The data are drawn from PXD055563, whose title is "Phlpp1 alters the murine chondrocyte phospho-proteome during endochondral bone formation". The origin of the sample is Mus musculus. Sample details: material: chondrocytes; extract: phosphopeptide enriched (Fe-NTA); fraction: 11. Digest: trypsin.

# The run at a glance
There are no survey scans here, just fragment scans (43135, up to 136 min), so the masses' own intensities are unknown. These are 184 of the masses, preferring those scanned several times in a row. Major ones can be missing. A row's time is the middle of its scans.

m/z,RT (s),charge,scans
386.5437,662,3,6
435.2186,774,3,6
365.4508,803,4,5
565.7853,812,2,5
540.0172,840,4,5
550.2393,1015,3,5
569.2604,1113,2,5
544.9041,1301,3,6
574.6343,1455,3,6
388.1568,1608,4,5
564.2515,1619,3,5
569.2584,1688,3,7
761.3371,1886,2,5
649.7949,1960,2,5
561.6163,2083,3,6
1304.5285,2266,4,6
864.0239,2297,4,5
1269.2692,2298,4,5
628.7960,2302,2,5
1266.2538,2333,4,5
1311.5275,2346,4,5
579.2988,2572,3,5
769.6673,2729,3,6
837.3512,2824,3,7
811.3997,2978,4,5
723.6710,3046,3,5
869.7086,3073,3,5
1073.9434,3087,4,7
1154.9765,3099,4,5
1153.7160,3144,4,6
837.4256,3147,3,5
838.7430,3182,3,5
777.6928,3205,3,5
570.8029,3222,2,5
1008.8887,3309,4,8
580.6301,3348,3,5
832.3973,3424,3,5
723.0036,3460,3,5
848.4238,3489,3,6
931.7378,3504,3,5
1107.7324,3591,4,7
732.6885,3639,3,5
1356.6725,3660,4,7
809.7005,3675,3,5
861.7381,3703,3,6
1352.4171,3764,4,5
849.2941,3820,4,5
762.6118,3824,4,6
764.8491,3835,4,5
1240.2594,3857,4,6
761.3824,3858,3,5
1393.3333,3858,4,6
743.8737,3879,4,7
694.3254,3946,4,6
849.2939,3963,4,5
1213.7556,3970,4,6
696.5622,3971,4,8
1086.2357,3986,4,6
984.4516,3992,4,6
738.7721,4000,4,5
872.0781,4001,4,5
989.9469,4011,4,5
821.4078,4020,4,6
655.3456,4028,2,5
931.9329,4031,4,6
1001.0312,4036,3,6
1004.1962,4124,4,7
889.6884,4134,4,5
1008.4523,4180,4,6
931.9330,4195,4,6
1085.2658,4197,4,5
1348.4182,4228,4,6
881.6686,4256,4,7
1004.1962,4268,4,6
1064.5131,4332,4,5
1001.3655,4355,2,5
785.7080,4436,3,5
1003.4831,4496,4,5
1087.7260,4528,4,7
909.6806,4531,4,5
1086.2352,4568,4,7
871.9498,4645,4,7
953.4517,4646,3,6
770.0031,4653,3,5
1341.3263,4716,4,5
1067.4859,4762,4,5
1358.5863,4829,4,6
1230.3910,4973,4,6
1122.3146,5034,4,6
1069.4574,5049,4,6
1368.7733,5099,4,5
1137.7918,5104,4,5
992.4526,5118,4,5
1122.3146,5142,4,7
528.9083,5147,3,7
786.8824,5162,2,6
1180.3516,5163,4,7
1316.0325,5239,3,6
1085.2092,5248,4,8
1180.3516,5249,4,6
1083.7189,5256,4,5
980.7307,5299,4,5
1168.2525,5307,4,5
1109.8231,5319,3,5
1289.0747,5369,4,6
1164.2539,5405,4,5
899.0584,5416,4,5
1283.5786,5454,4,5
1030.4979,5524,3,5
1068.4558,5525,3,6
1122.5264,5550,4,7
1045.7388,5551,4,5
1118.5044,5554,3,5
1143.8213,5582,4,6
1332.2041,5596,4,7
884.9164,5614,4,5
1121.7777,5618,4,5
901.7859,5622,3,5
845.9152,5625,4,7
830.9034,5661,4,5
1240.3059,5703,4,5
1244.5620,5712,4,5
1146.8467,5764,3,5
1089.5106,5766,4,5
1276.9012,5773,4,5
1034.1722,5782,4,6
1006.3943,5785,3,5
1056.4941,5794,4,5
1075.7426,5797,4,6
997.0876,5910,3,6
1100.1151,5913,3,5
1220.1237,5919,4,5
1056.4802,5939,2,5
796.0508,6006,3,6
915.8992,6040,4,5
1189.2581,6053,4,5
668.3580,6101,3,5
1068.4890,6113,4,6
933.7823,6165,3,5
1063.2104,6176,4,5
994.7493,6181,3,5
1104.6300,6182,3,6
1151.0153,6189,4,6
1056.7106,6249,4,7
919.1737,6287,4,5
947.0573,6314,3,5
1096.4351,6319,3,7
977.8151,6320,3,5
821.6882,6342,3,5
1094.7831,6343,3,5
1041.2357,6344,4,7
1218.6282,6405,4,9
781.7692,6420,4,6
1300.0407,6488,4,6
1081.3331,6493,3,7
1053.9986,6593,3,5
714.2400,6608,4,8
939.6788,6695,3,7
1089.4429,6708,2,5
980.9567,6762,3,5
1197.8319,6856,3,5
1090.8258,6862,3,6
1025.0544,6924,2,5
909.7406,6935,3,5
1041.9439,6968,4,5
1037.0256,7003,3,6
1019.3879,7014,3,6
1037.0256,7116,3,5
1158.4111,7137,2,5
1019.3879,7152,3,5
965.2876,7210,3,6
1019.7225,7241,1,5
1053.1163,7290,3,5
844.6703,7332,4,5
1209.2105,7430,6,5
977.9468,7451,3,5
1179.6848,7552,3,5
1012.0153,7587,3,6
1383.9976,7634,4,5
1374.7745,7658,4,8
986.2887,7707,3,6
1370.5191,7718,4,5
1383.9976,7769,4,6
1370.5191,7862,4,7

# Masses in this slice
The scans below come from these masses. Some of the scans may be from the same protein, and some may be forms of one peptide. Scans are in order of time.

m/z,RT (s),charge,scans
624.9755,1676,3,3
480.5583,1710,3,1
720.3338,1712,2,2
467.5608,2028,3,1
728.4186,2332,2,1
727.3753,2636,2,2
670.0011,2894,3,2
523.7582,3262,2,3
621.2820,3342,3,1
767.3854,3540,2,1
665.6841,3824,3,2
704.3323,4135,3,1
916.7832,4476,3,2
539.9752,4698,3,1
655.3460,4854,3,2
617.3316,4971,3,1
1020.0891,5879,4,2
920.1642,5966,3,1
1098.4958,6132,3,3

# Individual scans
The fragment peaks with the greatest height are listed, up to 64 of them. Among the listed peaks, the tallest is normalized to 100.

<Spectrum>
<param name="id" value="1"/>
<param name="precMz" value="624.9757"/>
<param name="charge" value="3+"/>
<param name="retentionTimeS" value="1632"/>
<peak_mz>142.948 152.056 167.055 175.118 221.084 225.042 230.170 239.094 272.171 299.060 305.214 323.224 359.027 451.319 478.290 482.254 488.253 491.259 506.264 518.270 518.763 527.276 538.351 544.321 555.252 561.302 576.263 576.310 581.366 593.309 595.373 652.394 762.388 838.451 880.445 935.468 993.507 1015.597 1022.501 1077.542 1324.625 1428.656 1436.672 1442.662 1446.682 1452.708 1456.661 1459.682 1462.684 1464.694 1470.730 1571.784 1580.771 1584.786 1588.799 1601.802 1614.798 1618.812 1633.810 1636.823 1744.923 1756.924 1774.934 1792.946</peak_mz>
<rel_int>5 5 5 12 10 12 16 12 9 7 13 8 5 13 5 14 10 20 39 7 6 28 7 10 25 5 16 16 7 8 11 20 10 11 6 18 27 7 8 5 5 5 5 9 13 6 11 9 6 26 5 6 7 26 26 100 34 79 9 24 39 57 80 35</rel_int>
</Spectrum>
Proposed peptides:
- [TMTpro]-RASC[Carbamidomethyl]SS[Phospho]STGGSK[TMTpro] (unlikely)
- [TMTpro]-RASC[Carbamidomethyl]S[Phospho]SSTGGSK[TMTpro] (unlikely)
- [TMTpro]-RASC[Carbamidomethyl]SSS[Phospho]TGGSK[TMTpro] (unlikely)
- [TMTpro]-RASC[Carbamidomethyl]SSST[Phospho]GGSK[TMTpro] (unlikely)
Protein: Glycogen [starch] synthase, muscle (Gys1, Q9Z1E4)
Assignments, taking the likeliest candidate: 305.21 = whole tag; 451.32 = y1; 538.35 = y2; 595.37 = y3; 652.39 = y4; 762.39 = b4-NH3; 935.47 = b6-H3PO4; 1022.50 = b7-H3PO4; 1324.63 = b11-H3PO4

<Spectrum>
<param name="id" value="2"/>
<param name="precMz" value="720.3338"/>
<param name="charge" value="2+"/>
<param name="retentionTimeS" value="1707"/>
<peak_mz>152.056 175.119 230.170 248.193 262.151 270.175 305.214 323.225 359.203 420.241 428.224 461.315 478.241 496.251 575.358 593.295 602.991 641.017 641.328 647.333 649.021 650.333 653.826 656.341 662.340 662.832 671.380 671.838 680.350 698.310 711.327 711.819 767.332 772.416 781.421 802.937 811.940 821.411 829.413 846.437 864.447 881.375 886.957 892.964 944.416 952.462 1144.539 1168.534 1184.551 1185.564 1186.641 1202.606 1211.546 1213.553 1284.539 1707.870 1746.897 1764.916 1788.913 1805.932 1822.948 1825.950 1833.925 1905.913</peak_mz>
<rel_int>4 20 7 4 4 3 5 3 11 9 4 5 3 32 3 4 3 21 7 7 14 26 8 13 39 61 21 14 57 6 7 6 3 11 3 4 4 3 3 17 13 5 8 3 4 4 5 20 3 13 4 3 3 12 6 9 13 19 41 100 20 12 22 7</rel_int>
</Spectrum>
Proposed peptides:
- [TMTpro]-RNS[Phospho]SDSFSR (probable)
Protein: Tetratricopeptide repeat protein 14 (Ttc14, Q9CSP9)
Assignments: 175.12 = y1; 262.15 = y2; 305.21 = whole tag; 461.32 = b1; 478.24 = y4-H2O; 496.25 = y4; 575.36 = b2; 698.31 = y6; 711.33 = precursor-H2O++; 711.82 = precursor-NH3++; 767.33 = y7-H3PO4; 846.44 = b5-H3PO4; 881.38 = y8-H3PO4; 944.42 = b5

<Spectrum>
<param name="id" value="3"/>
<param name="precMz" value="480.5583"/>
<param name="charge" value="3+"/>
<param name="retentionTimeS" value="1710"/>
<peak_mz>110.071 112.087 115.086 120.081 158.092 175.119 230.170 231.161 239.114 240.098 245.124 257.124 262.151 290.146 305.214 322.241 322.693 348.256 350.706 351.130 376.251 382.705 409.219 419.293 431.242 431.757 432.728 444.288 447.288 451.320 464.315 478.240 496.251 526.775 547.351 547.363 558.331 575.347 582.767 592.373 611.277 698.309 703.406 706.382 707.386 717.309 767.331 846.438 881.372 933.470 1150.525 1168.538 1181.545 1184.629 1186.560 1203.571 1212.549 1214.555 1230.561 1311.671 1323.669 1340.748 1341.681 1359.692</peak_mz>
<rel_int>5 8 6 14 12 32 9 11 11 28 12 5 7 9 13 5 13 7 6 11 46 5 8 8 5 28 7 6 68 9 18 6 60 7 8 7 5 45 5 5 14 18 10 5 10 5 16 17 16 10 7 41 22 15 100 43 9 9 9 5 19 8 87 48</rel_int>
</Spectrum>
Same neutral mass as scan 2, at another charge and at about the same time. Recurring here: scan 2's y1, y2, y4 and y6.
Proposed peptides:
- [TMTpro]-RNS[Phospho]SDSFSR (confident)
Protein: Tetratricopeptide repeat protein 14 (Ttc14, Q9CSP9)
Assignments: 112.09 = imm R-NH3; 120.08 = imm F; 158.09 = y1-NH3; 175.12 = y1; 231.16 = b1++; 245.12 = y2-NH3; 262.15 = y2; 305.21 = whole tag; 322.69 = b3-H3PO4++; 409.22 = y3; 478.24 = y4-H2O; 496.25 = y4; 547.36 = a2; 558.33 = b2-NH3; 611.28 = y5; 698.31 = y6; 767.33 = y7-H3PO4; 846.44 = b5-H3PO4; 881.37 = y8-H3PO4; 933.47 = b6-H3PO4

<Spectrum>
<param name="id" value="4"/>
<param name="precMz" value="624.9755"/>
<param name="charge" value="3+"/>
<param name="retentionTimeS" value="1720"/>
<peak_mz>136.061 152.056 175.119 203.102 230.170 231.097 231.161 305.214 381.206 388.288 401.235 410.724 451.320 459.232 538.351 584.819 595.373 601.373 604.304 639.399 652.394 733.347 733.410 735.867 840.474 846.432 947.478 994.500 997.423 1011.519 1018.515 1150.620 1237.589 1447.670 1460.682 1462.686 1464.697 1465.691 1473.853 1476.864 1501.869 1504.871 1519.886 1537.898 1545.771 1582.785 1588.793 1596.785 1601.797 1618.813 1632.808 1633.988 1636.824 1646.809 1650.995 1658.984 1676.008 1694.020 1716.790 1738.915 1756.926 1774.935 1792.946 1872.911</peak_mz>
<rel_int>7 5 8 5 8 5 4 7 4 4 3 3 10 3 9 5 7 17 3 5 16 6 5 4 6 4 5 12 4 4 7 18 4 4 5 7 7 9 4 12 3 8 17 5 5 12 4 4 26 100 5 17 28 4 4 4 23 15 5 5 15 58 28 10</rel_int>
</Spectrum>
Proposed peptides:
- [TMTpro]-RAS[Phospho]C[Carbamidomethyl]SSSTGGSK[TMTpro] (likely)
- [TMTpro]-RASC[Carbamidomethyl]SS[Phospho]STGGSK[TMTpro] (unlikely)
- [TMTpro]-RASC[Carbamidomethyl]S[Phospho]SSTGGSK[TMTpro] (unlikely)
Protein: Glycogen [starch] synthase, muscle (Gys1, Q9Z1E4)
Assignments, taking the likeliest candidate: 231.16 = b1++; 305.21 = whole tag; 381.21 = b4-H3PO4++; 451.32 = y1; 538.35 = y2; 595.37 = y3; 601.37 = b3-H3PO4; 652.39 = y4; 840.47 = y6; 1237.59 = b10-H3PO4; 1872.91 = precursor

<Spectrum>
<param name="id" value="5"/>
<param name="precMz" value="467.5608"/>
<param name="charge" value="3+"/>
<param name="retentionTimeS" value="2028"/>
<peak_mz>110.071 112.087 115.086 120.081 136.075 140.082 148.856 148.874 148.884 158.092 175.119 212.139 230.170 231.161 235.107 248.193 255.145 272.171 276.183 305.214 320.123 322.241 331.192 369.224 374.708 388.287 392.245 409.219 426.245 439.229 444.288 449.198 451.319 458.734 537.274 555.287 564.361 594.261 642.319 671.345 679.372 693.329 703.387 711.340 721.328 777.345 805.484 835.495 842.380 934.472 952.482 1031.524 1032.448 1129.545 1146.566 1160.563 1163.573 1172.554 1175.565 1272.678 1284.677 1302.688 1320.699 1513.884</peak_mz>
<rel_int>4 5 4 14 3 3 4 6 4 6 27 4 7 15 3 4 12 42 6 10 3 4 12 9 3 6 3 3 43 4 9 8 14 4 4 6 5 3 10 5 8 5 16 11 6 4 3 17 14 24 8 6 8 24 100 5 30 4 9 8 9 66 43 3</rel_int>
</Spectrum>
Proposed peptides:
- [TMTpro]-RMS[Phospho]SEGPPR (confident)
Protein: Ataxin-2 (Atxn2, O70305)
Assignments: 112.09 = imm R-NH3; 158.09 = y1-NH3; 175.12 = y1; 231.16 = b1++; 255.15 = y2-NH3; 272.17 = y2; 305.21 = whole tag; 331.19 = b3-H3PO4++; 369.22 = y3; 374.71 = b4-H3PO4++; 409.22 = y4-NH3; 426.25 = y4; 439.23 = b5-H3PO4++; 537.27 = y5-H2O; 555.29 = y5; 564.36 = a2; 642.32 = y6; 711.34 = y7-H3PO4; 842.38 = y8-H3PO4; 934.47 = b6-H3PO4; 1031.52 = b7-H3PO4; 1032.45 = b6

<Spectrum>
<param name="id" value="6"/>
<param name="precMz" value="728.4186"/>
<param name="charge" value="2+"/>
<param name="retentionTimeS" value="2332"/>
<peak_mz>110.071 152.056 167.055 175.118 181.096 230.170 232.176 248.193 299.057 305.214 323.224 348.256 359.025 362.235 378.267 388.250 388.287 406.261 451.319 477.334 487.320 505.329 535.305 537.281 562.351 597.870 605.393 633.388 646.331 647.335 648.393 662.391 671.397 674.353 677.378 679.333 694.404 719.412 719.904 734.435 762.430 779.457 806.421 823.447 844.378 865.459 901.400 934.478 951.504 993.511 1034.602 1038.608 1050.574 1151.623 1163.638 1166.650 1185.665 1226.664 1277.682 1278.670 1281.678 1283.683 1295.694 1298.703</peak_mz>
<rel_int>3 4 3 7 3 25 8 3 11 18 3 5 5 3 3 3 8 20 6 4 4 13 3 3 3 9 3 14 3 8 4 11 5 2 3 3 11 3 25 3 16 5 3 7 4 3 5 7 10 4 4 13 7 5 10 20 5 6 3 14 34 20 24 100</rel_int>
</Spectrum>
Proposed peptides:
- [TMTpro]-TVQEK[TMTpro]EN (confident)
Protein: Large ribosomal subunit protein uL2 (Rpl8, P62918)
Assignments: 305.21 = whole tag; 378.27 = a1; 406.26 = b1; 477.33 = a2; 487.32 = b2-H2O; 505.33 = b2; 597.87 = b5++; 605.39 = a3; 633.39 = b3; 662.39 = b6++; 677.38 = y3-NH3; 694.40 = y3; 719.41 = precursor-H2O++; 719.90 = precursor-NH3++; 734.44 = a4; 762.43 = b4; 806.42 = y4-NH3; 823.45 = y4; 934.48 = y5-NH3; 951.50 = y5; 1050.57 = y6

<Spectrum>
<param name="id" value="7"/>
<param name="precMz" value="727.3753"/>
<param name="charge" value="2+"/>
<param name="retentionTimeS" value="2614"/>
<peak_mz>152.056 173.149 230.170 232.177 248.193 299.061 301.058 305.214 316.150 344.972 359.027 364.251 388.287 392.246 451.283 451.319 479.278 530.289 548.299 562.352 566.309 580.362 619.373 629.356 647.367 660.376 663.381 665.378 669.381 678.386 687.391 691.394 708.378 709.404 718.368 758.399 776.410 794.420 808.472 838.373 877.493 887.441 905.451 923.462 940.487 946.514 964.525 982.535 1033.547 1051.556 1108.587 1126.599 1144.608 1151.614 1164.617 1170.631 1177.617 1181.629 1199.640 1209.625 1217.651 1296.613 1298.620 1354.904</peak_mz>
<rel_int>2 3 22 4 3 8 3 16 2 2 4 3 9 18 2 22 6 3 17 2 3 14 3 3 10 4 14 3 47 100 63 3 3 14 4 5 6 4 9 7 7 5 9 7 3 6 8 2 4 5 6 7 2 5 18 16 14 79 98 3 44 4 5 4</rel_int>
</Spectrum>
Proposed peptides:
- [TMTpro]-SSS[Phospho]VEEK[TMTpro] (confident)
Protein: Semaphorin-5A (Sema5a, Q62217)
Assignments: 305.21 = whole tag; 364.25 = a1; 392.25 = b1; 451.28 = a2; 451.32 = y1; 479.28 = b2; 548.30 = b3-H3PO4; 562.35 = y2-H2O; 580.36 = y2; 647.37 = b4-H3PO4; 678.39 = precursor-H3PO4++; 691.39 = y3-H2O; 709.40 = y3; 718.37 = precursor-H2O++; 776.41 = b5-H3PO4; 808.47 = y4; 877.49 = y5-H3PO4; 905.45 = b6-H3PO4; 964.53 = y6-H3PO4

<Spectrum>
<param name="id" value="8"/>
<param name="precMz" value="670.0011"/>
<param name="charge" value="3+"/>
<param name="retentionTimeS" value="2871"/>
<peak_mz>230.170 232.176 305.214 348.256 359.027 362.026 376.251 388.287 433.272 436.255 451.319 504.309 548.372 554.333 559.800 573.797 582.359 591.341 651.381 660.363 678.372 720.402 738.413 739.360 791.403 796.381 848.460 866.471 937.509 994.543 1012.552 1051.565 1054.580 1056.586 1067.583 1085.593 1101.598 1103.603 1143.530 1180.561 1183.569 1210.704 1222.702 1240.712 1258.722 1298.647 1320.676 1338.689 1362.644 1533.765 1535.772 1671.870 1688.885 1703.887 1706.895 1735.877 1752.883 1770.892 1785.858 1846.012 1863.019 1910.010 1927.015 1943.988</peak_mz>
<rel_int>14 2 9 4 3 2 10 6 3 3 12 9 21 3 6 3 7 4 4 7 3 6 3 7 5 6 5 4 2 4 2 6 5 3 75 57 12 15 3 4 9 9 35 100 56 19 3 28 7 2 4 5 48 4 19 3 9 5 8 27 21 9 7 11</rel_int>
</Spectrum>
Proposed peptides:
- [TMTpro]-MSSEGPPRM[Oxidation]S[Phospho]PK[TMTpro] (probable)
Protein: Ataxin-2 (Atxn2, O70305)
Assignments: 305.21 = whole tag; 436.26 = b1; 451.32 = y1; 548.37 = y2; 573.80 = b8++; 739.36 = b4; 796.38 = b5; 1051.57 = y6-CH4SO; 1362.64 = b10-H3PO4

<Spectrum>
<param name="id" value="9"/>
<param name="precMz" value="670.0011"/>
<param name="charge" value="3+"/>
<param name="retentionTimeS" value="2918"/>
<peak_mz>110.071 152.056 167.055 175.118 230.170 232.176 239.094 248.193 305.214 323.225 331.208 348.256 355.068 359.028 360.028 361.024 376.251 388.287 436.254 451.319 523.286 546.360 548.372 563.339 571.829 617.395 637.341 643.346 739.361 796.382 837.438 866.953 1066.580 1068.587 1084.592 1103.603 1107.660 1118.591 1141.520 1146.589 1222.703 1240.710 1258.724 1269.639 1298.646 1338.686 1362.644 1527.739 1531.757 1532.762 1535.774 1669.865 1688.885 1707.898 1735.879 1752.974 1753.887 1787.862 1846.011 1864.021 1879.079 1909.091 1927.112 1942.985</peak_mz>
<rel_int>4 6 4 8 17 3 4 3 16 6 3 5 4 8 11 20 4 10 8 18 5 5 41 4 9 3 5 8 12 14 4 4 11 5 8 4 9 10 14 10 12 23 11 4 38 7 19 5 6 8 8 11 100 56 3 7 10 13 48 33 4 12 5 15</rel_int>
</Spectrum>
Same precursor as scan 8. The peaks in common include that scan's b1, b4, b5, y1 and y2.
Proposed peptides:
- [TMTpro]-MSSEGPPRM[Oxidation]S[Phospho]PK[TMTpro] (confident)
Protein: Ataxin-2 (Atxn2, O70305)
Assignments: 305.21 = whole tag; 436.25 = b1; 451.32 = y1; 523.29 = b2; 548.37 = y2; 617.40 = y3-H3PO4; 637.34 = precursor-H3PO4+++; 739.36 = b4; 796.38 = b5; 1118.59 = a8; 1146.59 = b8; 1269.64 = y8; 1362.64 = b10-H3PO4

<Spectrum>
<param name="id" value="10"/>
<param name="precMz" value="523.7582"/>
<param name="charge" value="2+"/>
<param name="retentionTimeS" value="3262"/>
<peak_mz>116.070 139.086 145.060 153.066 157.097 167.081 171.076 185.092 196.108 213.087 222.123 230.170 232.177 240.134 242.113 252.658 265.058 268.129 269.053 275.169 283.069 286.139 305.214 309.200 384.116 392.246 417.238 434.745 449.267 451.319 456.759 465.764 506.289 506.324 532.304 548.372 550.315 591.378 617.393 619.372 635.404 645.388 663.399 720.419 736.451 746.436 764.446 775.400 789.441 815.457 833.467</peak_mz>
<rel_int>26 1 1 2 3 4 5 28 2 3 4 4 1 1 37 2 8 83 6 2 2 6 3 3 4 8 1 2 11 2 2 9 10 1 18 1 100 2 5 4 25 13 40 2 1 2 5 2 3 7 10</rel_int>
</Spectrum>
Proposed peptides:
- [TMTpro]-SGTITS[Phospho]P (confident)
Protein: Testis-expressed protein 13A (Tex13a, A2AFS9) (or a close relative)
Assignments: 116.07 = y1; 185.09 = y2-H3PO4; 265.06 = y2-H2O; 269.05 = int(TS[Phospho]); 283.07 = y2; 286.14 = y3-H3PO4; 305.21 = whole tag; 384.12 = y3; 392.25 = b1; 449.27 = b2; 532.30 = b3-H2O; 550.32 = b3; 635.40 = a4; 645.39 = b4-H2O; 663.40 = b4; 736.45 = a5; 746.44 = b5-H2O; 764.45 = b5; 833.47 = b6-H3PO4

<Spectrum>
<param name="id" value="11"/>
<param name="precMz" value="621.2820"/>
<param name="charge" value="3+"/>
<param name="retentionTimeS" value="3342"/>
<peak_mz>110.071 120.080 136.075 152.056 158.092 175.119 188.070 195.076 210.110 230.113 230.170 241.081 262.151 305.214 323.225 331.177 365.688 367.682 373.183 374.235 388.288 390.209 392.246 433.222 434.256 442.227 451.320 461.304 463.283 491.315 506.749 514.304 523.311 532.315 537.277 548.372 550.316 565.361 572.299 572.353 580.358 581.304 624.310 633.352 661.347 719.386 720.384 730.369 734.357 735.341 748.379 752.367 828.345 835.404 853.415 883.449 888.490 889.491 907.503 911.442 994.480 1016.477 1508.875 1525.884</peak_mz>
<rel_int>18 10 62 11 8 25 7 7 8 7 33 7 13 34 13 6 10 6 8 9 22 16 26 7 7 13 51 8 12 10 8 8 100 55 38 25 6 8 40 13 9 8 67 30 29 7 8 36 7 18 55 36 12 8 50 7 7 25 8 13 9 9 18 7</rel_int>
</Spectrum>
Proposed peptides:
- [TMTpro]-SAS[Phospho]ESYTQSFQSR (likely)
- [TMTpro]-SASES[Phospho]YTQSFQSR (unlikely)
Protein: Phosphatidylinositol 4-kinase type 2-alpha (Pi4k2a, Q2TBE6)
Assignments, taking the likeliest candidate: 120.08 = imm F; 136.08 = imm Y; 158.09 = y1-NH3; 175.12 = y1; 230.11 = int(TQ); 262.15 = y2; 305.21 = whole tag; 367.68 = y6-H2O++; 373.18 = y3-NH3; 390.21 = y3; 392.25 = b1; 463.28 = b2; 537.28 = y4; 624.31 = y5; 661.35 = b4-H3PO4; 734.36 = y6-H2O; 735.34 = y6-NH3; 748.38 = b5-H3PO4; 752.37 = y6; 828.35 = b5-H2O; 835.40 = y7-H2O; 853.42 = y7; 911.44 = b6-H3PO4; 1016.48 = y8

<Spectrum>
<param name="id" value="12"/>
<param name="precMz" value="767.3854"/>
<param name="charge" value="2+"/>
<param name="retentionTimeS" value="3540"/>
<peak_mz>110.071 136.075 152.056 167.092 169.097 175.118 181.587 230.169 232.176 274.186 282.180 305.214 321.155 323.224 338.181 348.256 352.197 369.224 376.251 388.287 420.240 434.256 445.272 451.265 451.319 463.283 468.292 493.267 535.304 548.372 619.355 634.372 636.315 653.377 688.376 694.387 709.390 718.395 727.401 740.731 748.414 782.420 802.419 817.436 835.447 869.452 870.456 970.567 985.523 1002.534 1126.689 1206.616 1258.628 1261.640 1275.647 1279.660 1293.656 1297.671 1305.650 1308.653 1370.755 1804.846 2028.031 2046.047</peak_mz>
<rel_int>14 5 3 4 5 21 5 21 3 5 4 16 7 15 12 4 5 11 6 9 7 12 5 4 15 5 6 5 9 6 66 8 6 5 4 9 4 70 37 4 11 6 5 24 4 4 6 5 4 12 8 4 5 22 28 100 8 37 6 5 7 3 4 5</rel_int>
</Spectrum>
Proposed peptides:
- [TMTpro]-ETVNS[Phospho]PAIYR (confident)
Protein: Probable U3 small nucleolar RNA-associated protein 11 (Utp11, Q9CZJ1)
Assignments: 136.08 = imm Y; 175.12 = y1; 282.18 = int(PAI); 305.21 = whole tag; 321.16 = y2-NH3; 338.18 = y2; 434.26 = b1; 451.27 = y3; 535.30 = b2; 619.36 = y5; 634.37 = b3; 688.38 = y6-H3PO4; 718.40 = precursor-H3PO4++; 748.41 = b4; 802.42 = y7-H3PO4; 817.44 = b5-H3PO4; 985.52 = b7-H3PO4; 1002.53 = y9-H3PO4

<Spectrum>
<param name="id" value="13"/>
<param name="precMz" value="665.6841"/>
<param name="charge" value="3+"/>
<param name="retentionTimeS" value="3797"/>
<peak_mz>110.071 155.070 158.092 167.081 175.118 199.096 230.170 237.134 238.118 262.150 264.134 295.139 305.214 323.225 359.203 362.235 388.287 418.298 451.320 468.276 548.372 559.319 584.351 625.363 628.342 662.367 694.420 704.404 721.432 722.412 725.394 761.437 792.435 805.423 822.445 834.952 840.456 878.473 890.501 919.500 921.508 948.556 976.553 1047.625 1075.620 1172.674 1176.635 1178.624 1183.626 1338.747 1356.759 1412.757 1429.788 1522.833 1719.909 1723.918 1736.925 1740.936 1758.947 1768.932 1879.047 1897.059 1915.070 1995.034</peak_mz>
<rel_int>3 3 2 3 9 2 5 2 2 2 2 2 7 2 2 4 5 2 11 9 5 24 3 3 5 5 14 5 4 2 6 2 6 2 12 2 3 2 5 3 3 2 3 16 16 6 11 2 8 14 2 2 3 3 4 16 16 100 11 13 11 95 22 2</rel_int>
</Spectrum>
Proposed peptides:
- [TMTpro]-YPRPASVPPS[Phospho]PSLSR (confident)
Protein: Glycogen [starch] synthase, muscle (Gys1, Q9Z1E4)
Assignments: 158.09 = y1-NH3; 175.12 = y1; 262.15 = y2; 305.21 = whole tag; 468.28 = b1; 559.32 = y5; 628.34 = y6-H3PO4; 704.40 = b3-NH3; 721.43 = b3; 725.39 = y7-H3PO4; 822.45 = y8-H3PO4; 921.51 = y9-H3PO4; 948.56 = a6; 976.55 = b6; 1047.63 = a7; 1075.62 = b7; 1172.67 = b8; 1176.64 = y12-H3PO4; 1338.75 = b10-H3PO4; 1429.79 = y14-H3PO4; 1522.83 = b12-H3PO4; 1995.03 = precursor

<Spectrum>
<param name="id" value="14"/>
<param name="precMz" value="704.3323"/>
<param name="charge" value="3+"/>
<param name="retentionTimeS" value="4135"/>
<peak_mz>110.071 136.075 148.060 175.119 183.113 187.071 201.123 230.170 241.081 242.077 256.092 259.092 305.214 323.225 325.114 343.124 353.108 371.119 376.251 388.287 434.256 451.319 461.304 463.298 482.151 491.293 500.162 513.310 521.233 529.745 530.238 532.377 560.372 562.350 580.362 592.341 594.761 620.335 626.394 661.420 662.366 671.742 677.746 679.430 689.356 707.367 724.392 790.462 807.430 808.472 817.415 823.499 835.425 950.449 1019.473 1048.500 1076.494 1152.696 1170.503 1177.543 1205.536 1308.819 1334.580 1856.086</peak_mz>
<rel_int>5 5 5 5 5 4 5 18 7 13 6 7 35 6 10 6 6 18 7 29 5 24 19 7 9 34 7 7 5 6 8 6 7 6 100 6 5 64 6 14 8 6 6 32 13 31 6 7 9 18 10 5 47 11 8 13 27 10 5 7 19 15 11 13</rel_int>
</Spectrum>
Proposed peptides:
- [TMTpro]-WESQDS[Phospho]GEEVK[TMTpro]E (confident)
Protein: Histone-lysine N-methyltransferase NSD3 (Nsd3, Q6P2L6)
Assignments: 148.06 = y1; 187.07 = int(GE); 241.08 = int(EE-H2O); 259.09 = int(EE); 305.21 = whole tag; 463.30 = a1; 491.29 = b1; 532.38 = int(VK[TMTpro]); 562.35 = y2-H2O; 580.36 = y2; 592.34 = a2; 620.34 = b2; 661.42 = y3-H2O; 679.43 = y3; 689.36 = b3-H2O; 707.37 = b3; 790.46 = y4-H2O; 807.43 = a4; 808.47 = y4; 817.42 = b4-H2O; 835.43 = b4; 950.45 = b5; 1019.47 = b6-H3PO4; 1076.49 = b7-H3PO4; 1205.54 = b8-H3PO4; 1334.58 = b9-H3PO4

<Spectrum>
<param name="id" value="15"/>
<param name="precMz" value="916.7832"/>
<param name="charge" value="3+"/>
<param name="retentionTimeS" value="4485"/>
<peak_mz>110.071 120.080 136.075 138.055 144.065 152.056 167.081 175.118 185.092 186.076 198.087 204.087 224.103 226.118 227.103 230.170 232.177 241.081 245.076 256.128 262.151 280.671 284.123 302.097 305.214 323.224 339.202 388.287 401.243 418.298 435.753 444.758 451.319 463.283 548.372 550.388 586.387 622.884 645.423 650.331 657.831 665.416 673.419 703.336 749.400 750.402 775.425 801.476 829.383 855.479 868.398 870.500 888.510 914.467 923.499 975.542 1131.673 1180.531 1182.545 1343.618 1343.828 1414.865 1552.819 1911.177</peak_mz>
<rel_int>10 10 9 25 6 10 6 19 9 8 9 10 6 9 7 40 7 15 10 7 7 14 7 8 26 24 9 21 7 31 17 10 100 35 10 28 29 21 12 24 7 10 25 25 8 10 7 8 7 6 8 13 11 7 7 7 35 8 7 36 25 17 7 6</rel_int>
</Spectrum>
Proposed peptides:
- [TMTpro]-APLSQSSGS[Phospho]C[Carbamidomethyl]LLEEIELFPER at M+2 (likely)
- [TMTpro]-APLSQSS[Phospho]GSC[Carbamidomethyl]LLEEIELFPER at M+2 (unlikely)
Protein: Semaphorin-5A (Sema5a, Q62217), if the peptide is right
Assignments, taking the likeliest candidate: 120.08 = imm F; 175.12 = y1; 305.21 = whole tag; 586.39 = b3; 645.42 = a4; 673.42 = b4; 801.48 = b5; 870.50 = b6-H2O; 888.51 = b6; 975.54 = b7; 1182.55 = b9-NH3

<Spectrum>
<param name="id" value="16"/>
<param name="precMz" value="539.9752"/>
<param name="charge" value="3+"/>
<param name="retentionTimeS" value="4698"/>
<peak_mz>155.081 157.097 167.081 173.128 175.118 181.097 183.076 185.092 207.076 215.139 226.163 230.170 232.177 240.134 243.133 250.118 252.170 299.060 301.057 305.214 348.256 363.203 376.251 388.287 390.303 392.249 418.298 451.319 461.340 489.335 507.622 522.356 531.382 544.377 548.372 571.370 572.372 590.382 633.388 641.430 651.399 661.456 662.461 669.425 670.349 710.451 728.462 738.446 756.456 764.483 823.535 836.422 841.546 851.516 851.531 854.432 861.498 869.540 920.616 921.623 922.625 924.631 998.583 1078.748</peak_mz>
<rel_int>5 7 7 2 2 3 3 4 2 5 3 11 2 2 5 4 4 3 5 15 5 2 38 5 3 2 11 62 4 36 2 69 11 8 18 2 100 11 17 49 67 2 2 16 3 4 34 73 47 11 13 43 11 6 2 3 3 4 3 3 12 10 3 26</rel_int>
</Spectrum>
Proposed peptides:
- [TMTpro]-ALT[Phospho]PSIEAK[TMTpro] (confident)
Protein: Ataxin-2 (Atxn2, O70305)
Assignments: 157.10 = int(PS-CO); 167.08 = int(PS-H2O); 185.09 = int(PS); 215.14 = int(IE-CO); 226.16 = y1++; 243.13 = int(IE); 305.21 = whole tag; 348.26 = a1; 376.25 = b1; 451.32 = y1; 461.34 = a2; 489.34 = b2; 522.36 = y2; 572.37 = b3-H3PO4; 633.39 = y3-H2O; 651.40 = y3; 669.43 = b4-H3PO4; 670.35 = b3; 756.46 = b5-H3PO4; 764.48 = y4; 836.42 = b5-H2O; 851.52 = y5; 854.43 = b5; 869.54 = b6-H3PO4; 998.58 = b7-H3PO4

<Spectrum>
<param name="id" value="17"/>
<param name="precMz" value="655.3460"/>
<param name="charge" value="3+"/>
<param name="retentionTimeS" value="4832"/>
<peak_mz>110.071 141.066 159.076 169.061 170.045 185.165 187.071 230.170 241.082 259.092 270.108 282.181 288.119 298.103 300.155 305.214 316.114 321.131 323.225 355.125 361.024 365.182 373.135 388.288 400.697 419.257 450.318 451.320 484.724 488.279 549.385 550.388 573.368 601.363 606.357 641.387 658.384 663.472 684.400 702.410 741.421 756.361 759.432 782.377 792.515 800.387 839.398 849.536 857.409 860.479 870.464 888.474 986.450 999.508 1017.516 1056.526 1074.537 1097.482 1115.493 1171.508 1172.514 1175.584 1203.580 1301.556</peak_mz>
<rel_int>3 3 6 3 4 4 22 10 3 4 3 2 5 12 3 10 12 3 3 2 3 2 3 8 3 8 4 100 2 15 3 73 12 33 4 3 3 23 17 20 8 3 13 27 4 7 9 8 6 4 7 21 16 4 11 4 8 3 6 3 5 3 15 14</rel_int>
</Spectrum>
Proposed peptides:
- [TMTpro]-NS[Phospho]LTGEEGELVK[TMTpro] (confident)
Protein: Sphingosine-1-phosphate phosphatase 1 (Sgpp1, Q9JI99)
Assignments: 141.07 = int(TG-H2O); 159.08 = int(TG); 169.06 = int(GE-H2O); 187.07 = int(GE); 241.08 = int(EE-H2O); 259.09 = int(EE); 270.11 = int(TGE-H2O); 288.12 = int(TGE); 298.10 = int(GEE-H2O); 300.16 = int(GEL); 305.21 = whole tag; 316.11 = int(GEE); 373.14 = int(GEEG); 419.26 = b1; 451.32 = y1; 488.28 = b2-H3PO4; 550.39 = y2; 601.36 = b3-H3PO4; 663.47 = y3; 702.41 = b4-H3PO4; 759.43 = b5-H3PO4; 782.38 = b4-H2O; 792.52 = y4; 800.39 = b4; 839.40 = b5-H2O; 849.54 = y5; 857.41 = b5; 888.47 = b6-H3PO4; 986.45 = b6; 1017.52 = b7-H3PO4; 1074.54 = b8-H3PO4; 1097.48 = b7-H2O; 1115.49 = b7; 1172.51 = b8; 1203.58 = b9-H3PO4; 1301.56 = b9

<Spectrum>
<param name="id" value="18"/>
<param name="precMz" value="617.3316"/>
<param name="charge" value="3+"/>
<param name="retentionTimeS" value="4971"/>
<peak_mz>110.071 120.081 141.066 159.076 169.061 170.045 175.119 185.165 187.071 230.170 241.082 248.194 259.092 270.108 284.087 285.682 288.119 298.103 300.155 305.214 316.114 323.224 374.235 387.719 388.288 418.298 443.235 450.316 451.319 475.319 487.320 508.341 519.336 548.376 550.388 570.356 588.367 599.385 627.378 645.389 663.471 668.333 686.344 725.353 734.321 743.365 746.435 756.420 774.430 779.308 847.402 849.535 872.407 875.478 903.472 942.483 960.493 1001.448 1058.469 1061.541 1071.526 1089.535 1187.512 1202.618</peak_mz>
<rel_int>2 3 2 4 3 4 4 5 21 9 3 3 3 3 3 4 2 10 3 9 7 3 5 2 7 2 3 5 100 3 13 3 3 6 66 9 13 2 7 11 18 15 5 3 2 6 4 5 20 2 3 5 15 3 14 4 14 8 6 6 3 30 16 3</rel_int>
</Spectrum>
Relative to scan 17, the neutral mass is about 114.04 Da lighter. Recurring here: scan 17's y1, y2, y3 and y5. Shifted by that mass: that scan's b4 to 686.34 (b3 here), b5 to 743.37 (b4 here), b6 to 872.41 (b5 here), b7 to 1001.45 (b6 here), b8 to 1058.47 (b7 here).
Proposed peptides:
- [TMTpro]-S[Phospho]LTGEEGELVK[TMTpro] (confident)
Protein: Sphingosine-1-phosphate phosphatase 1 (Sgpp1, Q9JI99)
Assignments: 141.07 = int(TG-H2O); 159.08 = int(TG); 169.06 = int(GE-H2O); 187.07 = int(GE); 241.08 = int(EE-H2O); 259.09 = int(EE); 270.11 = int(TGE-H2O); 288.12 = int(TGE); 298.10 = int(GEE-H2O); 300.16 = int(GEL); 305.21 = whole tag; 316.11 = int(GEE); 451.32 = y1; 487.32 = b2-H3PO4; 550.39 = y2; 588.37 = b3-H3PO4; 645.39 = b4-H3PO4; 663.47 = y3; 668.33 = b3-H2O; 686.34 = b3; 725.35 = b4-H2O; 743.37 = b4; 774.43 = b5-H3PO4; 849.54 = y5; 872.41 = b5; 903.47 = b6-H3PO4; 960.49 = b7-H3PO4; 1001.45 = b6; 1058.47 = b7; 1089.54 = b8-H3PO4; 1187.51 = b8; 1202.62 = b9-H3PO4

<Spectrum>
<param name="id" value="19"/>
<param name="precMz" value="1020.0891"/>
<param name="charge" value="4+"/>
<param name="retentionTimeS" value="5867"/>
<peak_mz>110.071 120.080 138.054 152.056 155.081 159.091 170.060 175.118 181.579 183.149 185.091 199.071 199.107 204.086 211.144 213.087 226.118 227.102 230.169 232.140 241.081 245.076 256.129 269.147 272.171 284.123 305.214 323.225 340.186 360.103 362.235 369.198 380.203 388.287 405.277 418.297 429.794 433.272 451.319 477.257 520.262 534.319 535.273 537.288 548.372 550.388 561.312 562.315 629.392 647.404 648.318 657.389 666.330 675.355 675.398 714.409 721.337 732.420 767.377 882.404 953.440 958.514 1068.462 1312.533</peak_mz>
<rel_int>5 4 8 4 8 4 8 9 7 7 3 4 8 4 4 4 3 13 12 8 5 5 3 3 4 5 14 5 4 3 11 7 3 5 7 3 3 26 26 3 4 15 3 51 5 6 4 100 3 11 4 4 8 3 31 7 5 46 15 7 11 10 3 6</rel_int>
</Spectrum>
Proposed peptides: no reliable match

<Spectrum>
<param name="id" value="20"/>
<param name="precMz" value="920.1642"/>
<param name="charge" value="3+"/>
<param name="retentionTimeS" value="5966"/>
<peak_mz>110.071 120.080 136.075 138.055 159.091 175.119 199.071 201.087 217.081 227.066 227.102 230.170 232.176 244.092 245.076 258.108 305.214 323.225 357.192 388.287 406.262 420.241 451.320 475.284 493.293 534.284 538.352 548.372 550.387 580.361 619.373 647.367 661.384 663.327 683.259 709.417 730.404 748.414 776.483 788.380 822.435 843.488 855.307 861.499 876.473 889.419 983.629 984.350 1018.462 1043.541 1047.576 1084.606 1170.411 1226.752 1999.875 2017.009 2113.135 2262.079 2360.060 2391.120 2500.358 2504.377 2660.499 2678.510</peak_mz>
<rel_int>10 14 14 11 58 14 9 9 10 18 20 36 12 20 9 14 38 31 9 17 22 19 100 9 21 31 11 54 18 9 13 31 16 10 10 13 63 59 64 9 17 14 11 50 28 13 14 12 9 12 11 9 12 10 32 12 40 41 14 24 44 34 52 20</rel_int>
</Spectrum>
Proposed peptides:
- [TMTpro]-TSPAGGTWSSVVSGVPRLS[Phospho]PK[TMTpro] (probable)
Protein: Ataxin-2 (Atxn2, O70305)
Assignments: 159.09 = imm W; 305.21 = whole tag; 406.26 = b1; 451.32 = y1; 475.28 = b2-H2O; 493.29 = b2; 548.37 = y2; 661.38 = b4; 876.47 = b7; 983.63 = y6-H3PO4; 1084.61 = y19-H3PO4++; 1226.75 = y9-H3PO4; 2113.14 = b19-H3PO4

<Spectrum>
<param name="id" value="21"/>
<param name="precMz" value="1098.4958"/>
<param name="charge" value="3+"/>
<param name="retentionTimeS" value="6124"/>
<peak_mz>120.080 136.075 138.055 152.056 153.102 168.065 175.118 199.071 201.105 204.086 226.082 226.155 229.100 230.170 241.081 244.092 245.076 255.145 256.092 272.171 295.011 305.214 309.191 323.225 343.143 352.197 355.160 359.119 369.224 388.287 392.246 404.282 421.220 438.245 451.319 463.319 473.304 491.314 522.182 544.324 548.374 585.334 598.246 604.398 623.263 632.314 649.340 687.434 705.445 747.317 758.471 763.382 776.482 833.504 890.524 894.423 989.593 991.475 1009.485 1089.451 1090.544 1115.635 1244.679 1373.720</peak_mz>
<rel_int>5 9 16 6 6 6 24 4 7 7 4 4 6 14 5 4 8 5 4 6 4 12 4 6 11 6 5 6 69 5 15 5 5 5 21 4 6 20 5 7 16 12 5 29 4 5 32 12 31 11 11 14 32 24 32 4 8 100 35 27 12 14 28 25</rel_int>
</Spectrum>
Proposed peptides:
- [TMTpro]-SVLTAGGVS[Phospho]GEELDENYVPMNPNS[Phospho]PPR (confident)
Protein: Growth factor receptor bound protein 2-associated protein 1 (Gab1, A0A1B0GS41)
Assignments: 136.08 = imm Y; 175.12 = y1; 201.11 = int(PM-CO); 226.08 = int(EN-H2O); 229.10 = int(PM); 244.09 = int(EN); 245.08 = int(DE); 255.15 = y2-NH3; 272.17 = y2; 305.21 = whole tag; 343.14 = int(PMN); 352.20 = y3-NH3; 359.12 = int(DEN); 369.22 = y3; 392.25 = b1; 438.25 = y4-H3PO4; 463.32 = a2; 473.30 = b2-H2O; 491.31 = b2; 522.18 = int(DENY); 604.40 = b3; 649.34 = y6-H3PO4; 687.43 = b4-H2O; 705.45 = b4; 747.32 = y6; 758.47 = b5-H2O; 763.38 = y7-H3PO4; 776.48 = b5; 833.50 = b6; 890.52 = b7; 894.42 = y8-H3PO4; 989.59 = b8; 991.48 = y9-H3PO4; 1089.45 = y9; 1090.54 = y10-H3PO4; 1115.64 = b10-H3PO4; 1244.68 = b11-H3PO4; 1373.72 = b12-H3PO4

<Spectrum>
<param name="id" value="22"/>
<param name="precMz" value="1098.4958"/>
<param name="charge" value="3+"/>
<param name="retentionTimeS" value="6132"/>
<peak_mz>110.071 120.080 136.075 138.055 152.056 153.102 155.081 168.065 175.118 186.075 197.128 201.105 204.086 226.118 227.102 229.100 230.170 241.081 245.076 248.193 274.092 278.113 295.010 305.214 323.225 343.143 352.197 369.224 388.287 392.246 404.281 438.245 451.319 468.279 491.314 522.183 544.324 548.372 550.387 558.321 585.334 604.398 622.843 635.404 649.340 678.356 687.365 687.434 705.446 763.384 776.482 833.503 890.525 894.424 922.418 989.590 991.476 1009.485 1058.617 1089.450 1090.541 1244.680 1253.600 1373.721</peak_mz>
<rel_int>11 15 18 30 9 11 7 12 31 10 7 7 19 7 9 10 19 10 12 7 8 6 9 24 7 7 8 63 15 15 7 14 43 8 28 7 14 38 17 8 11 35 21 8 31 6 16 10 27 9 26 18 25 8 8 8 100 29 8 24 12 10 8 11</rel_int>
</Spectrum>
The same precursor as scan 21 and at about the same time. Shared peaks include scan 21's b4, b5, b6, b7, b8, y1, y3 and y9.
Proposed peptides:
- [TMTpro]-SVLTAGGVS[Phospho]GEELDENYVPMNPNS[Phospho]PPR (confident)
Protein: Growth factor receptor bound protein 2-associated protein 1 (Gab1, A0A1B0GS41)
Assignments: 136.08 = imm Y; 175.12 = y1; 197.13 = int(VP); 201.11 = int(PM-CO); 229.10 = int(PM); 245.08 = int(DE); 278.11 = int(NY); 305.21 = whole tag; 343.14 = int(PMN); 352.20 = y3-NH3; 369.22 = y3; 392.25 = b1; 438.25 = y4-H3PO4; 491.31 = b2; 522.18 = int(DENY); 604.40 = b3; 649.34 = y6-H3PO4; 687.43 = b4-H2O; 705.45 = b4; 763.38 = y7-H3PO4; 776.48 = b5; 833.50 = b6; 890.53 = b7; 894.42 = y8-H3PO4; 989.59 = b8; 991.48 = y9-H3PO4; 1058.62 = b9-H3PO4; 1089.45 = y9; 1090.54 = y10-H3PO4; 1244.68 = b11-H3PO4; 1253.60 = y11-H3PO4; 1373.72 = b12-H3PO4

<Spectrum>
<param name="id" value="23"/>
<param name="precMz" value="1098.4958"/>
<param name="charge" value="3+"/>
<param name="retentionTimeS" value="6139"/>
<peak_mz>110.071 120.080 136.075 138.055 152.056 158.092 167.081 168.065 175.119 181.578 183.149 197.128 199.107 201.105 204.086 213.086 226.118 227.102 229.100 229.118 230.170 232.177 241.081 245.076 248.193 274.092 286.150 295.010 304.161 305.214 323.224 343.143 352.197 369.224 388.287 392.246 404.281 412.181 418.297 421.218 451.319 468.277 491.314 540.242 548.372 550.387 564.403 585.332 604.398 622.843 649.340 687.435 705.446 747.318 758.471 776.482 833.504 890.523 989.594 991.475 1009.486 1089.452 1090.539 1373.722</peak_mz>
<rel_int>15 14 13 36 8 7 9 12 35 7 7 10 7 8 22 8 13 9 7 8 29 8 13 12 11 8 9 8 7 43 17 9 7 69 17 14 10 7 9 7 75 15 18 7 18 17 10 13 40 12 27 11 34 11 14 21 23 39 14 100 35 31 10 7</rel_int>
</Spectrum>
Same precursor as scan 21 and at about the same time. The peaks in common include scan 21's b5, b6, b7, b8, y1, y3, y6 and y9.
Proposed peptides:
- [TMTpro]-SVLTAGGVS[Phospho]GEELDENYVPMNPNS[Phospho]PPR (confident)
Protein: Growth factor receptor bound protein 2-associated protein 1 (Gab1, A0A1B0GS41)
Assignments: 136.08 = imm Y; 158.09 = y1-NH3; 175.12 = y1; 197.13 = int(VP); 201.11 = int(PM-CO); 229.10 = int(PM); 229.12 = int(LD); 245.08 = int(DE); 305.21 = whole tag; 343.14 = int(PMN); 352.20 = y3-NH3; 369.22 = y3; 392.25 = b1; 491.31 = b2; 604.40 = b3; 649.34 = y6-H3PO4; 687.44 = b4-H2O; 705.45 = b4; 747.32 = y6; 758.47 = b5-H2O; 776.48 = b5; 833.50 = b6; 890.52 = b7; 989.59 = b8; 991.48 = y9-H3PO4; 1089.45 = y9; 1090.54 = y10-H3PO4; 1373.72 = b12-H3PO4

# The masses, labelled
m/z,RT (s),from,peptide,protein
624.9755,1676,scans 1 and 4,[TMTpro]-RAS[Phospho]C[Carbamidomethyl]SSSTGGSK[TMTpro] (site uncertain),Gys1
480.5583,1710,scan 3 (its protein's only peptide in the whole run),[TMTpro]-RNS[Phospho]SDSFSR,Ttc14 (rests on one peptide)
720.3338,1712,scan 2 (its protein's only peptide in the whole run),[TMTpro]-RNS[Phospho]SDSFSR,Ttc14 (rests on one peptide)
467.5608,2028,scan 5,[TMTpro]-RMS[Phospho]SEGPPR,Atxn2
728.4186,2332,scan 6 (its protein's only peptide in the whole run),[TMTpro]-TVQEK[TMTpro]EN,Rpl8 (rests on one peptide)
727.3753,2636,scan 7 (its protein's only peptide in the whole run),[TMTpro]-SSS[Phospho]VEEK[TMTpro],Sema5a (rests on one peptide)
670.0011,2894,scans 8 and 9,[TMTpro]-MSSEGPPRM[Oxidation]S[Phospho]PK[TMTpro],Atxn2
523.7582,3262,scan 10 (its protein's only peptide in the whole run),[TMTpro]-SGTITS[Phospho]P,Tex13a (or a close relative) (rests on one peptide)
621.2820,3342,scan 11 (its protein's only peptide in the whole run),[TMTpro]-SAS[Phospho]ESYTQSFQSR (site uncertain),Pi4k2a (rests on one peptide)
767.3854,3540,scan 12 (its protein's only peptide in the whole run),[TMTpro]-ETVNS[Phospho]PAIYR,Utp11 (rests on one peptide)
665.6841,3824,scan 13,[TMTpro]-YPRPASVPPS[Phospho]PSLSR,Gys1
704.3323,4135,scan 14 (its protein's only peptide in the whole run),[TMTpro]-WESQDS[Phospho]GEEVK[TMTpro]E,Nsd3 (rests on one peptide)
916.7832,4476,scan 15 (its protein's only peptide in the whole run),[TMTpro]-APLSQSSGS[Phospho]C[Carbamidomethyl]LLEEIELFPER at M+2 (uncertain),"Sema5a, if the peptide is right (rests on one peptide)"
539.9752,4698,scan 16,[TMTpro]-ALT[Phospho]PSIEAK[TMTpro],Atxn2
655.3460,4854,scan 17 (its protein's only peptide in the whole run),[TMTpro]-NS[Phospho]LTGEEGELVK[TMTpro],Sgpp1 (rests on one peptide)
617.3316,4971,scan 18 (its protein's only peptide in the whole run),[TMTpro]-S[Phospho]LTGEEGELVK[TMTpro],Sgpp1 (rests on one peptide)
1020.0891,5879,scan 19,unknown,-
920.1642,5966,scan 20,[TMTpro]-TSPAGGTWSSVVSGVPRLS[Phospho]PK[TMTpro],Atxn2
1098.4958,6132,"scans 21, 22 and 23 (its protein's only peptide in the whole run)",[TMTpro]-SVLTAGGVS[Phospho]GEELDENYVPMNPNS[Phospho]PPR,Gab1 (rests on one peptide)

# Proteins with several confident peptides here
- Scans 1, 4 and 13: 2 peptides of Glycogen [starch] synthase, muscle (Gys1, Q9Z1E4). These scans cover residues 636-650 and 696-707 of its 738 residues.
- Scans 5, 8, 9, 16 and 20: 4 peptides of Ataxin-2 (Atxn2, O70305). These scans cover residues 583-595, 635-655 and 708-716 of its 1285 residues.
- Scans 17 and 18: 2 peptides of Sphingosine-1-phosphate phosphatase 1 (Sgpp1, Q9JI99). These scans cover residues 100-111 of its 430 residues.